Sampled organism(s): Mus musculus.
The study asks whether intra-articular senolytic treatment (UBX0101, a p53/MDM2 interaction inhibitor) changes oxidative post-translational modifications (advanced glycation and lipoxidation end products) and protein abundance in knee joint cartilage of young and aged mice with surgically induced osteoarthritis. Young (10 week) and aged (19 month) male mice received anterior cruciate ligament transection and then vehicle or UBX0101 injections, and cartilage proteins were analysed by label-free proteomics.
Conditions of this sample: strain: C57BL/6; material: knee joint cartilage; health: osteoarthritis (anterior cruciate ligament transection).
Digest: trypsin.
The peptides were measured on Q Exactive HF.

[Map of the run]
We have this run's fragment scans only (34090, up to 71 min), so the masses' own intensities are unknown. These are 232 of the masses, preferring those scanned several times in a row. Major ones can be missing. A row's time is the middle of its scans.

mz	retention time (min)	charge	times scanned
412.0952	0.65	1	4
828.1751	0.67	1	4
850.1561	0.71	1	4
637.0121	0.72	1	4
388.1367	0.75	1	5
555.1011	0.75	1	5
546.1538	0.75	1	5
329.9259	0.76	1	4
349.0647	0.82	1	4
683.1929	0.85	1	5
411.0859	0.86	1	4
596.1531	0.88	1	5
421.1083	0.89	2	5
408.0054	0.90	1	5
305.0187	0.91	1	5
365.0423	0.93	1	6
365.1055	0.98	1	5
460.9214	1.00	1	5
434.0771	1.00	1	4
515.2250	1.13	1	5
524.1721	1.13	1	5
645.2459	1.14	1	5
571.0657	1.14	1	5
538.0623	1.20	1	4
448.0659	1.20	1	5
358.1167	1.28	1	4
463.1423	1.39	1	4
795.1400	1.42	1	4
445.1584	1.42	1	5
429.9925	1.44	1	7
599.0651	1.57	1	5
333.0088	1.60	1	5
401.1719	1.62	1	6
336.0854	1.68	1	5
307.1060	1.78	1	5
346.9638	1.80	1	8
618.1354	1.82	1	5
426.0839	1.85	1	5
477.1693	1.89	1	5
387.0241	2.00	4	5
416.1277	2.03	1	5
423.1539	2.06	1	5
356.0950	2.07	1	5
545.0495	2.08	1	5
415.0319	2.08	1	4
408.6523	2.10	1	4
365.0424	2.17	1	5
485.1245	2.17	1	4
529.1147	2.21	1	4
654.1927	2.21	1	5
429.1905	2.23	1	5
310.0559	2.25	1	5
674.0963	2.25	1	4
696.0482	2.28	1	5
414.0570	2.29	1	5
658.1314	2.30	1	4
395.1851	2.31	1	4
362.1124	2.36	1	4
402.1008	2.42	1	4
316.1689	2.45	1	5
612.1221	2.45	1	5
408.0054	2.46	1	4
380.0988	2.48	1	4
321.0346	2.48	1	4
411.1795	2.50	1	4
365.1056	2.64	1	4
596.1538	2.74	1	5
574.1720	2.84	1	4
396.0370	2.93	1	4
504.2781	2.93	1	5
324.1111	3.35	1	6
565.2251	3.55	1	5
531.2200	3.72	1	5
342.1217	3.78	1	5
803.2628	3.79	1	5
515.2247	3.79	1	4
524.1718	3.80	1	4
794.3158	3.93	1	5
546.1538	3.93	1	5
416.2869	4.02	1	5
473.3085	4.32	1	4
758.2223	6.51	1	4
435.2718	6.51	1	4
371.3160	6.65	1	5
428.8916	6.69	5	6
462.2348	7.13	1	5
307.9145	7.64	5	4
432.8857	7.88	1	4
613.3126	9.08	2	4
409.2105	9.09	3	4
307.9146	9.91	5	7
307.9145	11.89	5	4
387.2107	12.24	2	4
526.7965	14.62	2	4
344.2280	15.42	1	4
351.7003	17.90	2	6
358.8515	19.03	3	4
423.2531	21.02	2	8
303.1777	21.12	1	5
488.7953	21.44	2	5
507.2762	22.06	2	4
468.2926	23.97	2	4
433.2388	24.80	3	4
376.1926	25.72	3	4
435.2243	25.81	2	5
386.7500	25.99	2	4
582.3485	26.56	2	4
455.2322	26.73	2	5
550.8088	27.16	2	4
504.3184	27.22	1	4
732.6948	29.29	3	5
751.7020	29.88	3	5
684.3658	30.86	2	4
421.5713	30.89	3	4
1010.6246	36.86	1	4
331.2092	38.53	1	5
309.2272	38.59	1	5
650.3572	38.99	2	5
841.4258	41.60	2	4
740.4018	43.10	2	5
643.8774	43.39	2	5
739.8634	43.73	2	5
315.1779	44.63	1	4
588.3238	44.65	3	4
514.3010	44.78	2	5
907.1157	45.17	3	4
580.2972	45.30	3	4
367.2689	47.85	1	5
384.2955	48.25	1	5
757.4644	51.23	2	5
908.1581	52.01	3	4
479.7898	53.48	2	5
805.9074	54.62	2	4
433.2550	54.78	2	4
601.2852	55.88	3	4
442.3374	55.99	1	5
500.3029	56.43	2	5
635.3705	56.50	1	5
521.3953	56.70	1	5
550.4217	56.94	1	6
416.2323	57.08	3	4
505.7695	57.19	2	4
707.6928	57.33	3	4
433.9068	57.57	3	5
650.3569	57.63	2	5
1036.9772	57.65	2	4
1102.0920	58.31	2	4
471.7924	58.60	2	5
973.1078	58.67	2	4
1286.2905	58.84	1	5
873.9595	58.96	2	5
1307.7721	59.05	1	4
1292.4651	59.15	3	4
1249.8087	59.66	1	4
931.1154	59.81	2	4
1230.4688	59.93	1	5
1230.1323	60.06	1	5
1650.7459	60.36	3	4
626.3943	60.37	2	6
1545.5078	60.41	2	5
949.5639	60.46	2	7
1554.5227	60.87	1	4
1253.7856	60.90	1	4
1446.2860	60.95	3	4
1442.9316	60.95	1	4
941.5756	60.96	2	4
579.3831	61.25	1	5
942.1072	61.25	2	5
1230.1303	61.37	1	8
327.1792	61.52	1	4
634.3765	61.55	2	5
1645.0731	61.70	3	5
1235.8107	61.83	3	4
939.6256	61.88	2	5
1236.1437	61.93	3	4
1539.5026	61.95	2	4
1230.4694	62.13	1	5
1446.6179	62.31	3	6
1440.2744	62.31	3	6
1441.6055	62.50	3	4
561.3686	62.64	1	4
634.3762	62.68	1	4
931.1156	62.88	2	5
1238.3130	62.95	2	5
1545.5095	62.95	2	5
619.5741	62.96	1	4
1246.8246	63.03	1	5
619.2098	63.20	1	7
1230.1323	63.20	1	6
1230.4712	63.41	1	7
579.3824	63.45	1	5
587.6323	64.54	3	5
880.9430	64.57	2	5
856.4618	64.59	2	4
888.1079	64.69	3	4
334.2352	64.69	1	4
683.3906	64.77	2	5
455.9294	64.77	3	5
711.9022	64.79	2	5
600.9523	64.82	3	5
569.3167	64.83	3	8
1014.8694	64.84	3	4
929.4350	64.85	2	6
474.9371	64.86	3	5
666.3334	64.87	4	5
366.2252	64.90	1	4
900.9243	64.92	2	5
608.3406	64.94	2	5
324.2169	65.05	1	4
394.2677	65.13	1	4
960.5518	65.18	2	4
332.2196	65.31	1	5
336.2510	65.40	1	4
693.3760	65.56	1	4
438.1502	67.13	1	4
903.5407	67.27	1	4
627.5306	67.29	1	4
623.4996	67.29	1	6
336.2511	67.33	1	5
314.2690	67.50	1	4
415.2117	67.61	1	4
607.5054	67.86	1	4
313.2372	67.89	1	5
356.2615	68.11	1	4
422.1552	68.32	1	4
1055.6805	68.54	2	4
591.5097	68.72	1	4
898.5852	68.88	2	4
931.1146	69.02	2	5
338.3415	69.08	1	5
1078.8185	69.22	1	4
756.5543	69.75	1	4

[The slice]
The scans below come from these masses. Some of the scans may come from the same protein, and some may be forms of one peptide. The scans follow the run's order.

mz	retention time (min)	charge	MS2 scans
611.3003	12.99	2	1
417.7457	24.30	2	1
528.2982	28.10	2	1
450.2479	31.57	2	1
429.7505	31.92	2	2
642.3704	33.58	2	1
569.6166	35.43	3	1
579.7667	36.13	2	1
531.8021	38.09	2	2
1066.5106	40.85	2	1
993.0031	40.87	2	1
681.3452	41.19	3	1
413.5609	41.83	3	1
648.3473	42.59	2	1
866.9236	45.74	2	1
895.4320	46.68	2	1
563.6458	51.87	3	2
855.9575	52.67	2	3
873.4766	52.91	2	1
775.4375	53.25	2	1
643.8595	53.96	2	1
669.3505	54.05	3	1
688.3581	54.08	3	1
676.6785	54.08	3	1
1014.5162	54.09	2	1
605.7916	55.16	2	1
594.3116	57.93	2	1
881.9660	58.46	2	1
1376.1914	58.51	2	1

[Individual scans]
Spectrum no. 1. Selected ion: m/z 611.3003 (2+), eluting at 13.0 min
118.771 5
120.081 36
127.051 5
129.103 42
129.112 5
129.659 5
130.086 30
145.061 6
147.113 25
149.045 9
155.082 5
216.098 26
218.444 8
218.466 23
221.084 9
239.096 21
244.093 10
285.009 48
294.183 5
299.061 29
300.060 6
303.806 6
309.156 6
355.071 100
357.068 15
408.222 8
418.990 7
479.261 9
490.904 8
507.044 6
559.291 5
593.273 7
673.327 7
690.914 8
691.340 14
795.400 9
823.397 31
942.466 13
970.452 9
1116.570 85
Peak annotations: none
Sequences that fit: not identified

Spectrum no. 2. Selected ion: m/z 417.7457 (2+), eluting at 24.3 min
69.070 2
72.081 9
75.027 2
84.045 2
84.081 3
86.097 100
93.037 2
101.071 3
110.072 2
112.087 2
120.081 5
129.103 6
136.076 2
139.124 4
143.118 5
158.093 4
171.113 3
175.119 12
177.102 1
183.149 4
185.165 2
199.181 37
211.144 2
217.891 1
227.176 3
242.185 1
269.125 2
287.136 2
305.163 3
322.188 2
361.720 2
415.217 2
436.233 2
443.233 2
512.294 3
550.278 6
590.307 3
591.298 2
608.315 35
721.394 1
Peak annotations:
  84.045 imm Q-NH3
  86.097 imm L/I
  101.071 imm Q
  112.087 imm R-NH3
  120.081 imm F
  143.118 internal-LG-CO
  158.093 y(1)-NH3
  171.113 internal-LG
  175.119 y(1)
  199.181 a(2)
  227.176 b(2)
  269.125 internal-GQT-H2O
  287.136 internal-GQT
  305.163 y(2)-NH3
  322.188 y(2)
  590.307 y(5)-H2O
  608.315 y(5)
  721.394 y(6)
Sequences that fit:
- LLGQTFR: 0.85
- other: 0.15
Protein: NHS-like protein 2 (Nhsl2, B1AXH1)

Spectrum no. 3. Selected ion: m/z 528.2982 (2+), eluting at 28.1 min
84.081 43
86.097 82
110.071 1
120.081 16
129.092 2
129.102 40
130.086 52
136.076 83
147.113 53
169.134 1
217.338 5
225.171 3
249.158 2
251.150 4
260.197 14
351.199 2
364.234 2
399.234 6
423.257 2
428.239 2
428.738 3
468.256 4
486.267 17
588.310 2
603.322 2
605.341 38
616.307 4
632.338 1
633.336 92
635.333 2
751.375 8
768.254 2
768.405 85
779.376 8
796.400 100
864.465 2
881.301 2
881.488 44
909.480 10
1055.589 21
Peak annotations:
  84.081 imm K-NH3
  86.097 imm L/I
  120.081 imm F
  129.102 y(1)-H2O
  130.086 y(1)-NH3
  136.076 imm Y
  147.113 y(1)
  260.197 y(2)
  399.234 b(3)
  423.257 y(3)
  468.256 b(4)-H2O
  486.267 b(4)
  605.341 a(5)
  616.307 b(5)-NH3
  633.336 b(5)
  768.405 a(6)
  779.376 b(6)-NH3
  796.400 b(6)
  881.488 a(7)
  909.480 b(7)
  1055.589 parent
Sequences that fit:
- RLESFYIK: 0.99
Protein: Beta-hexosaminidase subunit beta (Hexb, P20060)

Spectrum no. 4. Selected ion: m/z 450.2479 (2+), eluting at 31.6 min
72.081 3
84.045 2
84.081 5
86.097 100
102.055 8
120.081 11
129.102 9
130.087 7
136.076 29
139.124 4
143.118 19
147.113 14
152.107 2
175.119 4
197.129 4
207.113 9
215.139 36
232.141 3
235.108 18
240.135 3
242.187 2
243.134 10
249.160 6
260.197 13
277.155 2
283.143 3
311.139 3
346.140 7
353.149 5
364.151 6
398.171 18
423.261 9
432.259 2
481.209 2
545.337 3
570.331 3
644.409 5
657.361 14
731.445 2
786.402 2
Against scan 3, this peptide measures about 156.10 Da lighter. Shared peaks include scan 3's y(1), y(2) and y(3). Shifted by that mass: that scan's b(3) to 243.134 (b(2) here).
Peak annotations:
  84.045 imm E-H2O
  84.081 imm K-NH3
  86.097 imm L/I
  102.055 imm E
  120.081 imm F
  129.102 y(1)-H2O
  130.087 y(1)-NH3
  136.076 imm Y
  147.113 y(1)
  207.113 internal-SF-CO
  215.139 a(2)
  235.108 internal-SF
  242.187 y(2)-H2O
  243.134 b(2)
  260.197 y(2)
  277.155 y(4)-NH3++
  283.143 internal-FY-CO
  311.139 internal-FY
  346.140 internal-ESF-H2O
  364.151 internal-ESF
  398.171 internal-SFY
  423.261 y(3)
  570.331 y(4)
  657.361 y(5)
  786.402 y(6)
Sequences that fit:
- LESFYIK: 0.99
Protein: Beta-hexosaminidase subunit beta (Hexb, P20060)

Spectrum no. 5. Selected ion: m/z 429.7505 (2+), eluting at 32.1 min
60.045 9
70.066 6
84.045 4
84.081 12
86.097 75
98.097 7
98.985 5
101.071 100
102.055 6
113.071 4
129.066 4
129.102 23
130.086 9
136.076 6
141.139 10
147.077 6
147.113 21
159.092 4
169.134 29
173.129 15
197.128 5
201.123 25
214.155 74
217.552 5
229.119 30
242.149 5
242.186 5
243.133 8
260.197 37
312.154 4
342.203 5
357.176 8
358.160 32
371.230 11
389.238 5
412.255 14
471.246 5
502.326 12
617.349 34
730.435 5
Peak annotations:
  84.045 imm E-H2O
  84.081 imm K-NH3
  86.097 imm L/I
  101.071 a(1)
  102.055 imm E
  129.102 y(1)-H2O
  130.086 y(1)-NH3
  147.113 y(1)
  201.123 internal-LD-CO
  214.155 a(2)
  229.119 internal-LD
  242.149 b(2)
  242.186 y(2)-H2O
  243.133 internal-IE
  260.197 y(2)
  342.203 internal-LDI
  357.176 b(3)
  358.160 internal-DIE
  371.230 y(3)-H2O
  389.238 y(3)
  471.246 internal-LDIE
  502.326 y(4)
  617.349 y(5)
  730.435 y(6)
Sequences that fit:
- QLDIELK: 0.50
- QLDLELK: 0.50
Protein: Serine/threonine-protein kinase N2 (Pkn2, Q8BWW9) (or a close relative)

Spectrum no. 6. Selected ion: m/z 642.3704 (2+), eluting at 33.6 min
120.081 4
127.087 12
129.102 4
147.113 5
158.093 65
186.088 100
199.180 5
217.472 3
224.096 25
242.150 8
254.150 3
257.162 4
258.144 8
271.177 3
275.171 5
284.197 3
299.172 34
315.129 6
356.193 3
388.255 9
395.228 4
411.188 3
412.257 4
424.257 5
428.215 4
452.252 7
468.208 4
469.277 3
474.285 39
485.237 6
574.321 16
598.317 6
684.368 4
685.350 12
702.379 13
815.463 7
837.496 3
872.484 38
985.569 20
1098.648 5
Peak annotations:
  129.102 y(1)-H2O
  147.113 y(1)
  158.093 a(2)
  186.088 b(2)
  242.150 internal-IQ
  257.162 y(2)-H2O
  258.144 y(2)-NH3
  271.177 a(3)
  275.171 y(2)
  284.197 internal-ILG
  299.172 b(3)
  315.129 internal-QGE
  356.193 internal-GIQG
  388.255 y(3)
  412.257 b(4)
  428.215 internal-IQGE
  469.277 b(5)
  574.321 y(5)
  684.368 y(6)-H2O
  685.350 y(6)-NH3
  702.379 y(6)
  815.463 y(7)
  872.484 y(8)
  985.569 y(9)
  1098.648 y(10)
Sequences that fit:
- [Carbamidomethyl]-GAILGIQGEIQK: 0.65
- other: 0.35
Protein: Alpha-actinin-3 (Actn3, O88990), if the peptide is right

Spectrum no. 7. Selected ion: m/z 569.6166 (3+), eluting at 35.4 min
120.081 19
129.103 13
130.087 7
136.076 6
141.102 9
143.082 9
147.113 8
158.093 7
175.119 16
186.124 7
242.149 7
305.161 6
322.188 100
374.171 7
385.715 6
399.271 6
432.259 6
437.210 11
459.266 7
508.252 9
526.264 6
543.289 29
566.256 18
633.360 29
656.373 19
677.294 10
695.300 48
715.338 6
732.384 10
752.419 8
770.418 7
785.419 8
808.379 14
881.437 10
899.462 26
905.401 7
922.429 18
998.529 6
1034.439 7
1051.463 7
Peak annotations:
  120.081 b(2)-H2O++
  158.093 y(1)-NH3
  175.119 y(1)
  186.124 b(1)
  242.149 internal-QI
  305.161 y(2)-NH3
  322.188 y(2)
  437.210 y(3)
  526.264 b(5)-NH3
  543.289 b(5)
  566.256 y(4)
  656.373 b(6)
  677.294 y(5)-H2O
  695.300 y(5)
  785.419 b(7)
  808.379 y(6)
  881.437 b(8)-H2O
  899.462 b(8)
  905.401 y(7)-NH3
  922.429 y(7)
  1034.439 y(8)-NH3
  1051.463 y(8)
Sequences that fit:
- [Carbamidomethyl]-KAGTQIENIEEDFR: 0.80
- other: 0.20
Protein: Alpha-actinin-3 (Actn3, O88990) (or a close relative), if the peptide is right

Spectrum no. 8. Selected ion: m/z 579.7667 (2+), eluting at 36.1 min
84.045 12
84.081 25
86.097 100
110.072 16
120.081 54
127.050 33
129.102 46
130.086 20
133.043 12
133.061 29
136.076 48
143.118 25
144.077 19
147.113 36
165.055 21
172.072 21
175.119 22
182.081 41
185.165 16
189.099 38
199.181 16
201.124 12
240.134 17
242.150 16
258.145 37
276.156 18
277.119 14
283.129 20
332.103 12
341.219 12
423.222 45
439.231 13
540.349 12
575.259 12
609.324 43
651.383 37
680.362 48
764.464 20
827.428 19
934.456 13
Peak annotations:
  84.045 imm E-H2O
  84.081 imm K-NH3
  120.081 imm F
  129.102 y(1)-H2O
  130.086 y(1)-NH3
  133.043 imm C(cam)
  144.077 a(1)
  147.113 y(1)
  172.072 b(1)
  258.145 y(2)-H2O
  276.156 y(2)
  332.103 b(2)
  423.222 y(3)
  609.324 y(5)
  680.362 y(6)
  827.428 y(7)
Sequences that fit:
- [Carbamidomethyl]-NC[Carbamidomethyl]FASVFEK: 0.90
Protein: Actin-related protein 2/3 complex subunit 2 (Arpc2, Q9CVB6)

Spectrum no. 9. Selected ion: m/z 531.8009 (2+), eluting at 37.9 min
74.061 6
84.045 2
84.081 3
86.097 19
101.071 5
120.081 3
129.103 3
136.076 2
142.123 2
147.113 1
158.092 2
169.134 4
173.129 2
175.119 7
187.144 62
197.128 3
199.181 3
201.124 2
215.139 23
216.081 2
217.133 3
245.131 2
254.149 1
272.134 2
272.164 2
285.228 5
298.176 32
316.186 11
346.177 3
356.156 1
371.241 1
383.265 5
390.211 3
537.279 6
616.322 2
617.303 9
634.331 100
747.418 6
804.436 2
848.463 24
Peak annotations:
  74.061 a(1)
  86.097 imm L/I
  120.081 imm F
  158.092 y(1)-NH3
  175.119 y(1)
  187.144 a(2)
  197.128 b(2)-H2O
  215.139 b(2)
  217.133 internal-PF-CO
  245.131 internal-PF
  272.134 y(2)-NH3
  298.176 b(3)-H2O
  316.186 b(3)
  346.177 internal-PFT
  390.211 y(3)
  537.279 y(4)
  616.322 y(5)-H2O
  617.303 y(5)-NH3
  634.331 y(5)
  747.418 y(6)
  848.463 y(7)
Sequences that fit:
- TLTIPFTNR: 0.99
Protein: Myocilin (Myoc, O70624)

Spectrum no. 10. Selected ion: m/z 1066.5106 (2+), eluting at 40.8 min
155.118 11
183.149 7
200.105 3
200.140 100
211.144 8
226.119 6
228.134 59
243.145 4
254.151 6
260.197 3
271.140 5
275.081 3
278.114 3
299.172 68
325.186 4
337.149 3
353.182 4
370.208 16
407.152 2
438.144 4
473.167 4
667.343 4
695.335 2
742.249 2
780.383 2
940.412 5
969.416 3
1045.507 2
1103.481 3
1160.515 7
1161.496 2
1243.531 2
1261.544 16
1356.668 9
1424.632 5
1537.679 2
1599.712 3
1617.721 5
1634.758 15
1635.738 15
Peak annotations:
  183.149 internal-PL-CO
  200.105 internal-AQ
  200.140 a(2)
  211.144 internal-PL
  226.119 internal-QP
  228.134 b(2)
  243.145 internal-NK
  260.197 y(2)
  271.140 internal-AAQ
  275.081 internal-C[Carbamidomethyl]N
  278.114 internal-NY
  299.172 b(3)
  370.208 b(4)
  438.144 internal-YC[Carbamidomethyl]N
  695.335 internal-PLYTGY
  780.383 y(6)
  940.412 y(7)
  1103.481 y(8)
  1160.515 y(9)
  1243.531 y(10)-H2O
  1261.544 y(10)
  1424.632 y(11)
  1537.679 y(12)
  1617.721 y(13)-NH3
  1634.758 y(13)
Sequences that fit:
- [Carbamidomethyl]-GIAAQPLYTGYC[Carbamidomethyl]NYENKI: 0.70
- other: 0.30
Protein: Beta-hexosaminidase subunit beta (Hexb, P20060), if the peptide is right

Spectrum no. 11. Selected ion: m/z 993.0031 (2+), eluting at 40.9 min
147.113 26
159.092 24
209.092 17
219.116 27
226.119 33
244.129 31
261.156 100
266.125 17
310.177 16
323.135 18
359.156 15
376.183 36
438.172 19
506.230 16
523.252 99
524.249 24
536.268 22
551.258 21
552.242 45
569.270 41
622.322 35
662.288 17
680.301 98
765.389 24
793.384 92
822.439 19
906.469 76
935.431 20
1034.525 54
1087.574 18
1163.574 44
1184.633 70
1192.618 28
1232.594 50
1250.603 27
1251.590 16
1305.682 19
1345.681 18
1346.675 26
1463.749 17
Peak annotations:
  147.113 y(1)
  244.129 y(2)-NH3
  261.156 y(2)
  266.125 internal-HQ
  359.156 y(3)-NH3
  376.183 y(3)
  438.172 internal-GDHQ
  506.230 y(4)-NH3
  523.252 y(4)
  524.249 a(5)
  552.242 b(5)
  622.322 y(5)
  662.288 b(6)-H2O
  680.301 b(6)
  765.389 a(7)
  793.384 b(7)
  822.439 y(7)
  906.469 b(8)
  1034.525 b(9)
  1163.574 b(10)
  1192.618 y(10)
  1232.594 b(11)-H2O
  1250.603 b(11)
  1345.681 b(12)-H2O
  1346.675 b(12)-H2O isotope
Sequences that fit:
- LEGDHQLLQESLVFDNK: 0.99
Protein: Alpha-actinin-3 (Actn3, O88990)

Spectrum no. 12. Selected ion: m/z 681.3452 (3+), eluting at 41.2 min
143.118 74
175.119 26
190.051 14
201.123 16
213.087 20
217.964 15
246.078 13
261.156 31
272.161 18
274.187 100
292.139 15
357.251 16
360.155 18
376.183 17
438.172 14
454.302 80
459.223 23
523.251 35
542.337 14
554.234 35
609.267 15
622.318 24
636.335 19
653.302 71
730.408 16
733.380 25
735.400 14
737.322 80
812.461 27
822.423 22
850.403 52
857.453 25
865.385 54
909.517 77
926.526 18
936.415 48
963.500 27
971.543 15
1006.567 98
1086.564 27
Against scan 11, this peptide measures about 57.02 Da heavier. Recurring here: scan 11's y(2), y(3), y(4), y(5) and y(7). Shifted by that mass: that scan's b(5) to 609.267, b(6) to 737.322, b(7) to 850.403, b(8) to 963.500.
Peak annotations:
  143.118 a(1)
  261.156 y(2)
  272.161 a(2)
  360.155 b(6)-H2O++
  376.183 y(3)
  438.172 internal-GDHQ
  523.251 y(4)
  609.267 b(5)
  622.318 y(5)
  735.400 y(6)
  737.322 b(6)
  822.423 y(7)
  850.403 b(7)
  963.500 b(8)
Sequences that fit:
- [Carbamidomethyl]-LEGDHQLLQESLVFDNK: 0.70
- other: 0.30
Protein: Alpha-actinin-3 (Actn3, O88990), if the peptide is right

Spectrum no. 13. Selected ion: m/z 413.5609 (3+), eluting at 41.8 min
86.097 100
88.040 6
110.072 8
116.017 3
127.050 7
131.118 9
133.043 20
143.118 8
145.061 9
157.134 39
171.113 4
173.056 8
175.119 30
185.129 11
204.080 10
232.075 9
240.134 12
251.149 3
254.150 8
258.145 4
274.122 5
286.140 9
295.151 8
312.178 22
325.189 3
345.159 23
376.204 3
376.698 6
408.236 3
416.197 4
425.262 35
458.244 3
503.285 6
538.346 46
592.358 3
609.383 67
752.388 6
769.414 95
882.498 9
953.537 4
Peak annotations:
  86.097 imm L/I
  88.040 a(1)
  110.072 imm H
  133.043 imm C(cam)
  143.118 internal-GL-CO
  145.061 a(2)
  157.134 internal-LA-CO
  171.113 internal-GL
  173.056 b(2)
  175.119 y(1)
  185.129 internal-LA
  204.080 internal-C[Carbamidomethyl]A-CO
  232.075 internal-C[Carbamidomethyl]A
  251.149 internal-IH
  258.145 a(3)
  274.122 internal-LC[Carbamidomethyl]
  286.140 b(3)
  295.151 y(2)-NH3
  312.178 y(2)
  345.159 internal-ALC[Carbamidomethyl]
  376.698 y(6)-NH3++
  408.236 y(3)-NH3
  416.197 internal-ALC[Carbamidomethyl]A
  425.262 y(3)
  458.244 internal-LALC[Carbamidomethyl]
  538.346 y(4)
  592.358 y(5)-NH3
  609.383 y(5)
  752.388 y(6)-NH3
  769.414 y(6)
  882.498 y(7)
  953.537 y(8)
Sequences that fit:
- DGLALC[Carbamidomethyl]ALIHR: 0.99
Protein: Alpha-actinin-3 (Actn3, O88990)

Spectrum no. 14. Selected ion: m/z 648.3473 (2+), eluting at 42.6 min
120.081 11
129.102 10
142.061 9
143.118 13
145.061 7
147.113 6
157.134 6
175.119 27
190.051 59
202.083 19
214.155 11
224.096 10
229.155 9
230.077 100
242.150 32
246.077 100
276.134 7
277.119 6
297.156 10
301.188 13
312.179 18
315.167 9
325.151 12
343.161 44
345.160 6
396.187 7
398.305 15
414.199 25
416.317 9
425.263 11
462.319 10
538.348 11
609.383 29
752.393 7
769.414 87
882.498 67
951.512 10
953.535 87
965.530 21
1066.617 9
Compared with scan 13, this peptide measures about 57.02 Da heavier. Recurring here: that scan's y(1), y(2), y(3), y(4), y(5), y(6), y(7) and y(8). Shifted by that mass: that scan's b(2) to 230.077, b(3) to 343.161.
Peak annotations:
  145.061 a(1)
  175.119 y(1)
  202.083 a(2)
  230.077 b(2)
  242.150 internal-GLA
  312.179 y(2)
  315.167 a(3)
  325.151 b(3)-H2O
  343.161 b(3)
  345.160 internal-ALC[Carbamidomethyl]
  396.187 b(4)-H2O
  414.199 b(4)
  425.263 y(3)
  538.348 y(4)
  609.383 y(5)
  752.393 y(6)-NH3
  769.414 y(6)
  882.498 y(7)
  953.535 y(8)
  1066.617 y(9)
Sequences that fit:
- [Carbamidomethyl]-DGLALC[Carbamidomethyl]ALIHR: 0.55
- D[Carbamidomethyl]GLALC[Carbamidomethyl]ALIHR: 0.10
- other: 0.35
Protein: Alpha-actinin-3 (Actn3, O88990), if the peptide is right

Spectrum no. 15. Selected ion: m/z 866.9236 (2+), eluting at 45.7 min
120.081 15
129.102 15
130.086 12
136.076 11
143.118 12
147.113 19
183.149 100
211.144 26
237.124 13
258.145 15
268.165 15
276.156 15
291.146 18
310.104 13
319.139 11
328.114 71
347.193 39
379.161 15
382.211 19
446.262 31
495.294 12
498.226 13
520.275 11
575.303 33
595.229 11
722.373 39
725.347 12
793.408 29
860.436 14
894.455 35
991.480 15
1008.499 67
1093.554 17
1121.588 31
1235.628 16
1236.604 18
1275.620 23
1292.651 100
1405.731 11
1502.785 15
Peak annotations:
  120.081 imm F
  129.102 y(1)-H2O
  130.086 y(1)-NH3
  147.113 y(1)
  183.149 internal-PI-CO
  211.144 internal-PI
  258.145 y(2)-H2O
  268.165 internal-PIG
  276.156 y(2)
  310.104 b(3)-H2O
  328.114 b(3)
  347.193 y(3)
  382.211 internal-PIGN
  446.262 y(4)
  495.294 internal-PIGNL
  498.226 b(5)
  575.303 y(5)
  722.373 y(6)
  725.347 b(7)
  793.408 y(7)
  894.455 y(8)
  991.480 y(9)-NH3
  1008.499 y(9)
  1121.588 y(10)
  1235.628 y(11)
  1275.620 y(12)-NH3
  1292.651 y(12)
  1405.731 y(13)
  1502.785 y(14)
Sequences that fit:
- DDPIGNLNTAFEVAEK: 0.99
Protein: Alpha-actinin-3 (Actn3, O88990)

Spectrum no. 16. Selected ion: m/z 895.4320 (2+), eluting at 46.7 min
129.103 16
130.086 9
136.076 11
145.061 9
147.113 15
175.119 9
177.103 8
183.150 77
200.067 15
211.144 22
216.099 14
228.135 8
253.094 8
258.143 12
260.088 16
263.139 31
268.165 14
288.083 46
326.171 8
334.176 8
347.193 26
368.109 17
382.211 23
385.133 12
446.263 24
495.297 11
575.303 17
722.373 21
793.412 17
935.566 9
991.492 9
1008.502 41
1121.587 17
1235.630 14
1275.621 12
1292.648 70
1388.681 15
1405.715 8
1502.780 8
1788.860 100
Against scan 15, the neutral mass is about 57.02 Da heavier. The peaks in common include that scan's y(5), y(6), y(7), y(9), y(10), y(11), y(12) and y(14). Shifted by that mass: scan 15's b(3) to 385.133.
Peak annotations:
  129.103 y(1)-H2O
  130.086 y(1)-NH3
  145.061 a(1)
  147.113 y(1)
  183.150 internal-PI-CO
  211.144 internal-PI
  216.099 internal-NT
  228.135 internal-NL
  258.143 y(2)-H2O
  260.088 a(2)
  268.165 internal-PIG
  288.083 b(2)
  326.171 internal-DPI
  347.193 y(3)
  382.211 internal-PIGN
  385.133 b(3)
  446.263 y(4)
  575.303 y(5)
  722.373 y(6)
  793.412 y(7)
  1008.502 y(9)
  1121.587 y(10)
  1235.630 y(11)
  1275.621 y(12)-NH3
  1292.648 y(12)
  1502.780 y(14)
Sequences that fit:
- [Carbamidomethyl]-DDPIGNLNTAFEVAEK: 0.60
- DD[Carbamidomethyl]PIGNLNTAFEVAEK: 0.05
- D[Carbamidomethyl]DPIGNLNTAFEVAEK: 0.05
- other: 0.30
Protein: Alpha-actinin-3 (Actn3, O88990), if the peptide is right

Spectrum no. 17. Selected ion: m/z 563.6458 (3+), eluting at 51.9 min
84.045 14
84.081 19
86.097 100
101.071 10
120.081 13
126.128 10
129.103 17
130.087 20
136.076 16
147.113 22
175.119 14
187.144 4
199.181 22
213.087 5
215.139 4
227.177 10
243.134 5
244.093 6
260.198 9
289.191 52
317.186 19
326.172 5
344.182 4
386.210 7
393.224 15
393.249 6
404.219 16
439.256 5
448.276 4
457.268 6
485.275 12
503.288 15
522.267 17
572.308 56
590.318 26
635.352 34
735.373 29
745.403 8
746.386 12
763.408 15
Peak annotations:
  84.045 imm E-H2O
  86.097 imm L/I
  101.071 imm Q
  120.081 imm F
  175.119 y(1)
  199.181 a(2)
  227.177 b(2)
  326.172 internal-LET-H2O
  344.182 internal-LET
  393.224 y(3)
  439.256 b(4)-H2O
  457.268 b(4)
  522.267 y(4)
  635.352 y(5)
  745.403 y(6)-H2O
  746.386 y(6)-NH3
  763.408 y(6)
Sequences that fit:
- LLETIDQLQLEFAR: 0.99
Protein: Alpha-actinin-3 (Actn3, O88990)

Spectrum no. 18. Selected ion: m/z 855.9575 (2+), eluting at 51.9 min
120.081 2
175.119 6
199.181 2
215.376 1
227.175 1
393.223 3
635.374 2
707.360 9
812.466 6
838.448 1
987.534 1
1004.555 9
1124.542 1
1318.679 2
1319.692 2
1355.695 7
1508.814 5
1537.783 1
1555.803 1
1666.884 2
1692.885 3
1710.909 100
Peak annotations:
  120.081 imm F
  175.119 y(1)
  199.181 a(2)
  227.175 b(2)
  393.223 y(3)
  707.360 b(6)
  987.534 y(8)-NH3
  1004.555 y(8)
  1124.542 y(9)-NH3
  1318.679 b(11)
  1319.692 b(11) isotope
  1355.695 y(11)
  1710.909 parent
Sequences that fit:
- LLETIDQLQLEFAR with a sodium ion in place of a proton (+21.982 Da) (unlocalised): 0.40
- other: 0.60
Protein: Alpha-actinin-3 (Actn3, O88990), if the peptide is right

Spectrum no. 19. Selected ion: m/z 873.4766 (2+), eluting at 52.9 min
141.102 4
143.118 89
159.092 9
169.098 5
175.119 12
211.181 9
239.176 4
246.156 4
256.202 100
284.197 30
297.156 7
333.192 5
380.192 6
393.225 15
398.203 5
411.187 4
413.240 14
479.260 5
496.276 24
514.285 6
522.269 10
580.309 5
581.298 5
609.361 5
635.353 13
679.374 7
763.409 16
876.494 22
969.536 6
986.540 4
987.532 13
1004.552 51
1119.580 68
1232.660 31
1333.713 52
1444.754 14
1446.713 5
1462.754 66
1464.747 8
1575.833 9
Against scan 17, this peptide measures about 57.02 Da heavier. Shared peaks include scan 17's y(1), y(3), y(4), y(5) and y(6). Moved by the same mass: scan 17's b(2) to 284.197, b(4) to 514.285.
Peak annotations:
  143.118 a(1)
  175.119 y(1)
  246.156 y(2)
  256.202 a(2)
  284.197 b(2)
  393.225 y(3)
  413.240 b(3)
  496.276 b(4)-H2O
  514.285 b(4)
  522.269 y(4)
  609.361 b(5)-H2O
  635.353 y(5)
  763.409 y(6)
  876.494 y(7)
  986.540 y(8)-H2O
  987.532 y(8)-NH3
  1004.552 y(8)
  1119.580 y(9)
  1232.660 y(10)
  1333.713 y(11)
  1444.754 y(12)-H2O
  1462.754 y(12)
  1575.833 y(13)
Sequences that fit:
- [Carbamidomethyl]-LLETIDQLQLEFAR: 0.80
- other: 0.20
Protein: Alpha-actinin-3 (Actn3, O88990), if the peptide is right

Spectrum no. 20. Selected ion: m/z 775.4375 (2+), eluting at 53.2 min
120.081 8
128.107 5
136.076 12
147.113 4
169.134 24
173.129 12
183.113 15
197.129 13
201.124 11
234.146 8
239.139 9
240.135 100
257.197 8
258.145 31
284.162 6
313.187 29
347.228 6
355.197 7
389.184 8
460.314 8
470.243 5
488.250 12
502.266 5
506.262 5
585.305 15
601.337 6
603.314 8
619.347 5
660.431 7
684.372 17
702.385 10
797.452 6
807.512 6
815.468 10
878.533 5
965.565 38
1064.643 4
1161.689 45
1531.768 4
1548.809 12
Peak annotations:
  120.081 imm F
  147.113 y(1)
  169.134 internal-PV-CO
  173.129 a(2)
  183.113 b(2)-H2O
  197.129 internal-PV
  201.124 b(2)
  234.146 y(2)
  240.135 b(3)-H2O
  258.145 b(3)
  284.162 internal-PVS
  347.228 y(3)
  355.197 internal-PVSA
  389.184 b(4)
  460.314 y(4)
  502.266 internal-PVSAF
  585.305 b(6)
  603.314 internal-PVSAFT
  660.431 y(6)
  807.512 y(7)
  878.533 y(8)
  965.565 y(9)
  1064.643 y(10)
  1161.689 y(11)
Sequences that fit:
- VTGMPVSAFTVILSK: 0.99
Protein: Collagen alpha-1(X) chain (Col10a1, Q05306)

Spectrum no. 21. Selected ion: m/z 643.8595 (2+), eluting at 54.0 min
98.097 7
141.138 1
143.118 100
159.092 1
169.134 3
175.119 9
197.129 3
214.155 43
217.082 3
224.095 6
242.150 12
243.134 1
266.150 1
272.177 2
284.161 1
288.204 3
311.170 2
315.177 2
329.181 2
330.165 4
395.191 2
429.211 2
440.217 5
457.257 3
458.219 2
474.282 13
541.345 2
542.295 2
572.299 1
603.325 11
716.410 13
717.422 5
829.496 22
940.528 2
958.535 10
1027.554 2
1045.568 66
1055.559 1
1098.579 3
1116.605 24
Peak annotations:
  143.118 a(1)
  159.092 imm W
  175.119 y(1)
  214.155 a(2)
  217.082 internal-SE
  242.150 b(2)
  243.134 internal-EL
  288.204 y(2)
  311.170 b(3)-H2O
  329.181 b(3)
  330.165 internal-SEL
  429.211 internal-LEW
  440.217 b(4)-H2O
  457.257 y(3)-NH3
  474.282 y(3)
  542.295 internal-LLEW
  603.325 y(4)
  716.410 y(5)
  829.496 y(6)
  940.528 y(7)-H2O
  958.535 y(7)
  1027.554 y(8)-H2O
  1045.568 y(8)
  1116.605 y(9)
Sequences that fit:
- [Carbamidomethyl]-LASELLEWIR: 0.80
- other: 0.20
Protein: Alpha-actinin-3 (Actn3, O88990) (or a close relative), if the peptide is right

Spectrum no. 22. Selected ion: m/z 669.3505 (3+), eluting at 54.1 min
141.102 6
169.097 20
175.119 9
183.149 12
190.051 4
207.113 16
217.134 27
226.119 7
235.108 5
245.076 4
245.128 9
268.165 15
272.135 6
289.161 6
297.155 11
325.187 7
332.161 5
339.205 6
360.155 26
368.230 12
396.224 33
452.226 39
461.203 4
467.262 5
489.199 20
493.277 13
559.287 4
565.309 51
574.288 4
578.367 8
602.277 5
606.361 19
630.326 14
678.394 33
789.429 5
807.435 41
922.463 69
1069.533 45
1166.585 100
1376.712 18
Peak annotations:
  141.102 internal-PA-CO
  169.097 internal-PA
  175.119 y(1)
  207.113 a(2)
  217.134 internal-PF-CO
  226.119 internal-GAP
  235.108 b(2)
  245.076 internal-DE
  245.128 internal-PF
  268.165 internal-PAV
  272.135 y(2)-NH3
  289.161 y(2)
  325.187 internal-PAVG
  332.161 b(3)
  339.205 internal-GAPI
  360.155 internal-PFD
  396.224 internal-PAVGA
  452.226 y(3)
  489.199 internal-PFDE
  493.277 internal-PAVGAP
  559.287 b(6)
  565.309 y(4)
  630.326 b(7)
  678.394 y(5)
  789.429 y(6)-H2O
  807.435 y(6)
  922.463 y(7)
  1069.533 y(8)
  1166.585 y(9)
  1376.712 y(11)
Sequences that fit:
- AYPAVGAPIPFDEILYNR: 0.99
Protein: Collagen alpha-1(X) chain (Col10a1, Q05306)

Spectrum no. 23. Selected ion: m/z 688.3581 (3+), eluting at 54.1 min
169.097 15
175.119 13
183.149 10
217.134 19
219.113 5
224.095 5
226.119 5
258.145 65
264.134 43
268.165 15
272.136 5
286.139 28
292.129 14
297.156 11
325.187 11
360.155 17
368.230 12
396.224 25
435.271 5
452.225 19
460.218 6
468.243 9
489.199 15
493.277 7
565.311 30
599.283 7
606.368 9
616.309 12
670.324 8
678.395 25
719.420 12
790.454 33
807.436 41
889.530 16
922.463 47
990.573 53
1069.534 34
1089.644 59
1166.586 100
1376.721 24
Compared with scan 22, this peptide measures about 57.02 Da heavier. Recurring here: that scan's y(3), y(4), y(5), y(6), y(7), y(8), y(9) and y(11). Moved by the same mass: scan 22's b(2) to 292.129, b(6) to 616.309.
Peak annotations:
  169.097 internal-PA
  175.119 y(1)
  226.119 internal-GAP
  264.134 a(2)
  268.165 internal-PAV
  272.136 y(2)-NH3
  292.129 b(2)
  325.187 internal-PAVG
  360.155 internal-PFD
  396.224 internal-PAVGA
  452.225 y(3)
  460.218 b(4)
  489.199 internal-PFDE
  493.277 internal-PAVGAP
  565.311 y(4)
  616.309 b(6)
  678.395 y(5)
  807.436 y(6)
  922.463 y(7)
  1069.534 y(8)
  1166.586 y(9)
  1376.721 y(11)
Sequences that fit:
- [Carbamidomethyl]-AYPAVGAPIPFDEILYNR: 0.60
- other: 0.40
Protein: Collagen alpha-1(X) chain (Col10a1, Q05306), if the peptide is right

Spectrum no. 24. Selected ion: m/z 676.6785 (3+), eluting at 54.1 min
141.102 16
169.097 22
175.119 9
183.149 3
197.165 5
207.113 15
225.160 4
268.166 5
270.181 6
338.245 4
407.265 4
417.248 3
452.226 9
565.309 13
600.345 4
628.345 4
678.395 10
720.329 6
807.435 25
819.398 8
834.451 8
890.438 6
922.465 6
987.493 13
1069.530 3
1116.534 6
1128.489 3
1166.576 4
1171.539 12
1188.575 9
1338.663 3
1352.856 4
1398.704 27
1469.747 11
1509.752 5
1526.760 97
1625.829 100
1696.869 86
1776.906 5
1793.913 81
Peak annotations: none
Sequences that fit: unassigned

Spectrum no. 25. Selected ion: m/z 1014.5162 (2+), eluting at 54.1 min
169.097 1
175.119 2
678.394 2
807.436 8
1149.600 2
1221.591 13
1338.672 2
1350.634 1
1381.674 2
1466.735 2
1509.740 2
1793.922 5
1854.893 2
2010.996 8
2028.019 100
Peak annotations:
  175.119 y(1)
  678.394 y(5)
  807.436 y(6)
  1221.591 b(12)
  1350.634 b(13)
  1381.674 y(11)-NH3
  1509.740 y(13)-NH3
  1793.922 y(16)
  2028.019 parent
Sequences that fit:
- AYPAVGAPIPFDEILYNR with a sodium ion in place of a proton (+21.982 Da) (unlocalised): 0.40
- other: 0.60
Protein: Collagen alpha-1(X) chain (Col10a1, Q05306), if the peptide is right

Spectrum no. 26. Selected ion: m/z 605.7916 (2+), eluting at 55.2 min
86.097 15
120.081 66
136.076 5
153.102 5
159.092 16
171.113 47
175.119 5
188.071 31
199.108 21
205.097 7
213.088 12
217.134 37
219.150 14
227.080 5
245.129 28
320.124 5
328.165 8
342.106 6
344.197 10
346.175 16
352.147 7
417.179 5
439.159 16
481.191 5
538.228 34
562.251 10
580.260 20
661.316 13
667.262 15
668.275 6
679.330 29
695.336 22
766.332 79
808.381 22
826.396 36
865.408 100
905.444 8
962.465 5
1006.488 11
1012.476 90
Peak annotations:
  120.081 imm F
  159.092 imm W
  171.113 a(2)
  199.108 b(2)
  205.097 y(1)
  213.088 internal-PD
  217.134 internal-PF-CO
  245.129 internal-PF
  320.124 y(2)
  328.165 b(3)-H2O
  344.197 internal-PFV
  346.175 b(3)
  417.179 y(3)
  667.262 y(5)
  695.336 b(6)
  766.332 y(6)
  865.408 y(7)
  1006.488 b(9)
  1012.476 y(8)
Sequences that fit:
- TPFVVEVPDW + a sodium ion in place of a proton (+21.982 Da) (site open): 0.90
Protein: Peptidyl-prolyl cis-trans isomerase C (Ppic, P30412)

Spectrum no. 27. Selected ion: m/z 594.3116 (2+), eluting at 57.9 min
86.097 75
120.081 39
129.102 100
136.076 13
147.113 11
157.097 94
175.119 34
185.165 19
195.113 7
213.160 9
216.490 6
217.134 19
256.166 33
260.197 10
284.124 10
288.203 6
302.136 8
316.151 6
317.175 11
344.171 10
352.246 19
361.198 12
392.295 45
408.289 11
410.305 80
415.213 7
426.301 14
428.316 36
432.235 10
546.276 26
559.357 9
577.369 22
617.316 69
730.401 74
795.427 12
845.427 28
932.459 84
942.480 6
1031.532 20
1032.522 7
Peak annotations:
  86.097 imm L/I
  129.102 a(1)
  157.097 b(1)
  175.119 y(1)
  256.166 b(2)
  284.124 internal-VSD-H2O
  302.136 internal-VSD
  316.151 internal-SDI
  344.171 y(2)-NH3
  361.198 y(2)
  415.213 y(3)-NH3
  432.235 y(3)
  546.276 y(4)
  617.316 y(5)
  730.401 y(6)
  845.427 y(7)
  932.459 y(8)
  1031.532 y(9)
Sequences that fit:
- [Carbamyl]-LVSDIANAWR: 0.90
Protein: Alpha-actinin-3 (Actn3, O88990)

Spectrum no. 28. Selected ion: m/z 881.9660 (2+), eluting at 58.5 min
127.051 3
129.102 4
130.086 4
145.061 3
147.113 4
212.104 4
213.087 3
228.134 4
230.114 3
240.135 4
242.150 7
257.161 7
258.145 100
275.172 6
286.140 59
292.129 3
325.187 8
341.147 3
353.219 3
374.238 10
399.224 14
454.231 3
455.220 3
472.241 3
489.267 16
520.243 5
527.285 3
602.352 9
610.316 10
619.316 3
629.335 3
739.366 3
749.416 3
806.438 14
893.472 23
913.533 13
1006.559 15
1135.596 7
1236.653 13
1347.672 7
Peak annotations:
  129.102 y(1)-H2O
  130.086 y(1)-NH3
  145.061 a(1)
  147.113 y(1)
  212.104 internal-QT-H2O
  228.134 internal-VQ
  230.114 internal-QT
  242.150 internal-LQ
  257.161 y(2)-H2O
  258.145 a(2)
  275.172 y(2)
  286.140 b(2)
  292.129 internal-SGF
  374.238 y(3)
  399.224 b(3)
  472.241 y(4)-NH3
  489.267 y(4)
  527.285 b(4)
  602.352 y(5)
  610.316 b(5)-H2O
  739.366 b(6)-H2O
  749.416 y(6)
  806.438 y(7)
  893.472 y(8)
  1006.559 y(9)
  1135.596 y(10)
  1236.653 y(11)
  1347.672 y(12)-NH3
Sequences that fit:
- [Carbamidomethyl]-DLLQTELSGFLDVQK: 0.70
- other: 0.30
Protein: Protein S100-A1 (S100a1, P56565), if the peptide is right

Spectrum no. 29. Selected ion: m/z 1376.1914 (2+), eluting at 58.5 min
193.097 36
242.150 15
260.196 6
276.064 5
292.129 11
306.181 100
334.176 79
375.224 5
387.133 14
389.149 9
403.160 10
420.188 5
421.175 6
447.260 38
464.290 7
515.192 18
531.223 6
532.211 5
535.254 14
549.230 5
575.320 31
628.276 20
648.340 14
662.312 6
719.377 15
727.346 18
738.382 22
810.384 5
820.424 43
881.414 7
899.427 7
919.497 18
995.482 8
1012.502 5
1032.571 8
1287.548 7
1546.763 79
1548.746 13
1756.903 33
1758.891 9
Peak annotations:
  193.097 a(1)
  242.150 internal-LQ
  260.196 y(2)
  276.064 internal-C[Carbamidomethyl]D
  292.129 internal-QY
  306.181 a(2)
  334.176 b(2)
  375.224 y(3)
  387.133 internal-PC[Carbamidomethyl]E
  389.149 internal-LC[Carbamidomethyl]D
  403.160 internal-YQE-H2O
  420.188 internal-QYQ
  421.175 internal-YQE
  447.260 b(3)
  515.192 internal-PC[Carbamidomethyl]EQ
  531.223 internal-C[Carbamidomethyl]EQL
  535.254 y(4)
  549.230 internal-QYQE
  575.320 b(4)
  628.276 internal-PC[Carbamidomethyl]EQL
  648.340 y(5)
  719.377 y(6)
  727.346 internal-PC[Carbamidomethyl]EQLV
  738.382 b(5)
  820.424 y(7)
  919.497 y(8)
  995.482 b(7)
  1032.571 y(9)
  1546.763 y(13)
  1756.903 y(15)
Sequences that fit:
- [Carbamidomethyl]-YLLQYQEPIPC[Carbamidomethyl]EQLVTALC[Carbamidomethyl]DIK: 0.75
- other: 0.25
Protein: Proteasome subunit alpha type-4 (Psma4, Q9R1P0), if the peptide is right

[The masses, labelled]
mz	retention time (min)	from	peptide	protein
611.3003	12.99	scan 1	no label	-
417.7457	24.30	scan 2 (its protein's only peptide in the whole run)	LLGQTFR	Nhsl2 (rests on one peptide)
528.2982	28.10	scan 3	RLESFYIK	Hexb
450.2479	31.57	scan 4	LESFYIK	Hexb
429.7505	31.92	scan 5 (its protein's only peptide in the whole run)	QLDIELK (I or L uncertain)	Pkn2 (or a close relative) (rests on one peptide)
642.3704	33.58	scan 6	[Carbamidomethyl]-GAILGIQGEIQK (uncertain)	Actn3, if the peptide is right
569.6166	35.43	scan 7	[Carbamidomethyl]-KAGTQIENIEEDFR (uncertain)	Actn3 (or a close relative), if the peptide is right
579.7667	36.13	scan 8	[Carbamidomethyl]-NC[Carbamidomethyl]FASVFEK	Arpc2
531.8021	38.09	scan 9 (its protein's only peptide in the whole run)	TLTIPFTNR	Myoc (rests on one peptide)
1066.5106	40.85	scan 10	[Carbamidomethyl]-GIAAQPLYTGYC[Carbamidomethyl]NYENKI (uncertain)	Hexb, if the peptide is right
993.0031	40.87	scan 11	LEGDHQLLQESLVFDNK	Actn3
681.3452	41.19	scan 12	[Carbamidomethyl]-LEGDHQLLQESLVFDNK (uncertain)	Actn3, if the peptide is right
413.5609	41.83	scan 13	DGLALC[Carbamidomethyl]ALIHR	Actn3
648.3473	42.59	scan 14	[Carbamidomethyl]-DGLALC[Carbamidomethyl]ALIHR (uncertain)	Actn3, if the peptide is right
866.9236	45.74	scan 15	DDPIGNLNTAFEVAEK	Actn3
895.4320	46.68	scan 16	[Carbamidomethyl]-DDPIGNLNTAFEVAEK (uncertain)	Actn3, if the peptide is right
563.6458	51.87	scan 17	LLETIDQLQLEFAR	Actn3
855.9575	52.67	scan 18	LLETIDQLQLEFAR, carrying a sodium ion in place of a proton (+21.982 Da) at an undetermined site (only a guess)	Actn3, if the peptide is right
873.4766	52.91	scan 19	[Carbamidomethyl]-LLETIDQLQLEFAR (uncertain)	Actn3, if the peptide is right
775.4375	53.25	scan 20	VTGMPVSAFTVILSK	Col10a1
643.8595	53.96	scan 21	[Carbamidomethyl]-LASELLEWIR (uncertain)	Actn3 (or a close relative), if the peptide is right
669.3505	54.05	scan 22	AYPAVGAPIPFDEILYNR	Col10a1
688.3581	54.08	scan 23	[Carbamidomethyl]-AYPAVGAPIPFDEILYNR (uncertain)	Col10a1, if the peptide is right
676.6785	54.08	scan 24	no label	-
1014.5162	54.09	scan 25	AYPAVGAPIPFDEILYNR and a sodium ion in place of a proton (+21.982 Da), position not fixed by the fragments (only a guess)	Col10a1, if the peptide is right
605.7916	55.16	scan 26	TPFVVEVPDW with a sodium ion in place of a proton (+21.982 Da); the site is not settled	Ppic
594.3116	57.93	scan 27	[Carbamyl]-LVSDIANAWR	Actn3
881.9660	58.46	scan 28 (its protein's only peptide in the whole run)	[Carbamidomethyl]-DLLQTELSGFLDVQK (uncertain)	S100a1, if the peptide is right (rests on one peptide)
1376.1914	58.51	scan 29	[Carbamidomethyl]-YLLQYQEPIPC[Carbamidomethyl]EQLVTALC[Carbamidomethyl]DIK (uncertain)	Psma4, if the peptide is right

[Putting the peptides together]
- Scans 3 and 4: 2 peptides of Beta-hexosaminidase subunit beta (Hexb, P20060). These scans cover residues 361-368 of its 536 residues. Scan 10 may belong here too.
- Scans 11, 13, 15, 17 and 27: 5 peptides of Alpha-actinin-3 (Actn3, O88990). These scans cover residues 188-198, 212-227, 373-382, 516-529 and 701-717 of its 900 residues. Scans 6, 7, 12, 14, 16, 18, 19 and 21 may belong here too.
- Scans 20 and 22: 2 peptides of Collagen alpha-1(X) chain (Col10a1, Q05306). These scans cover residues 546-578 of its 680 residues. Scans 23 and 25 may belong here too.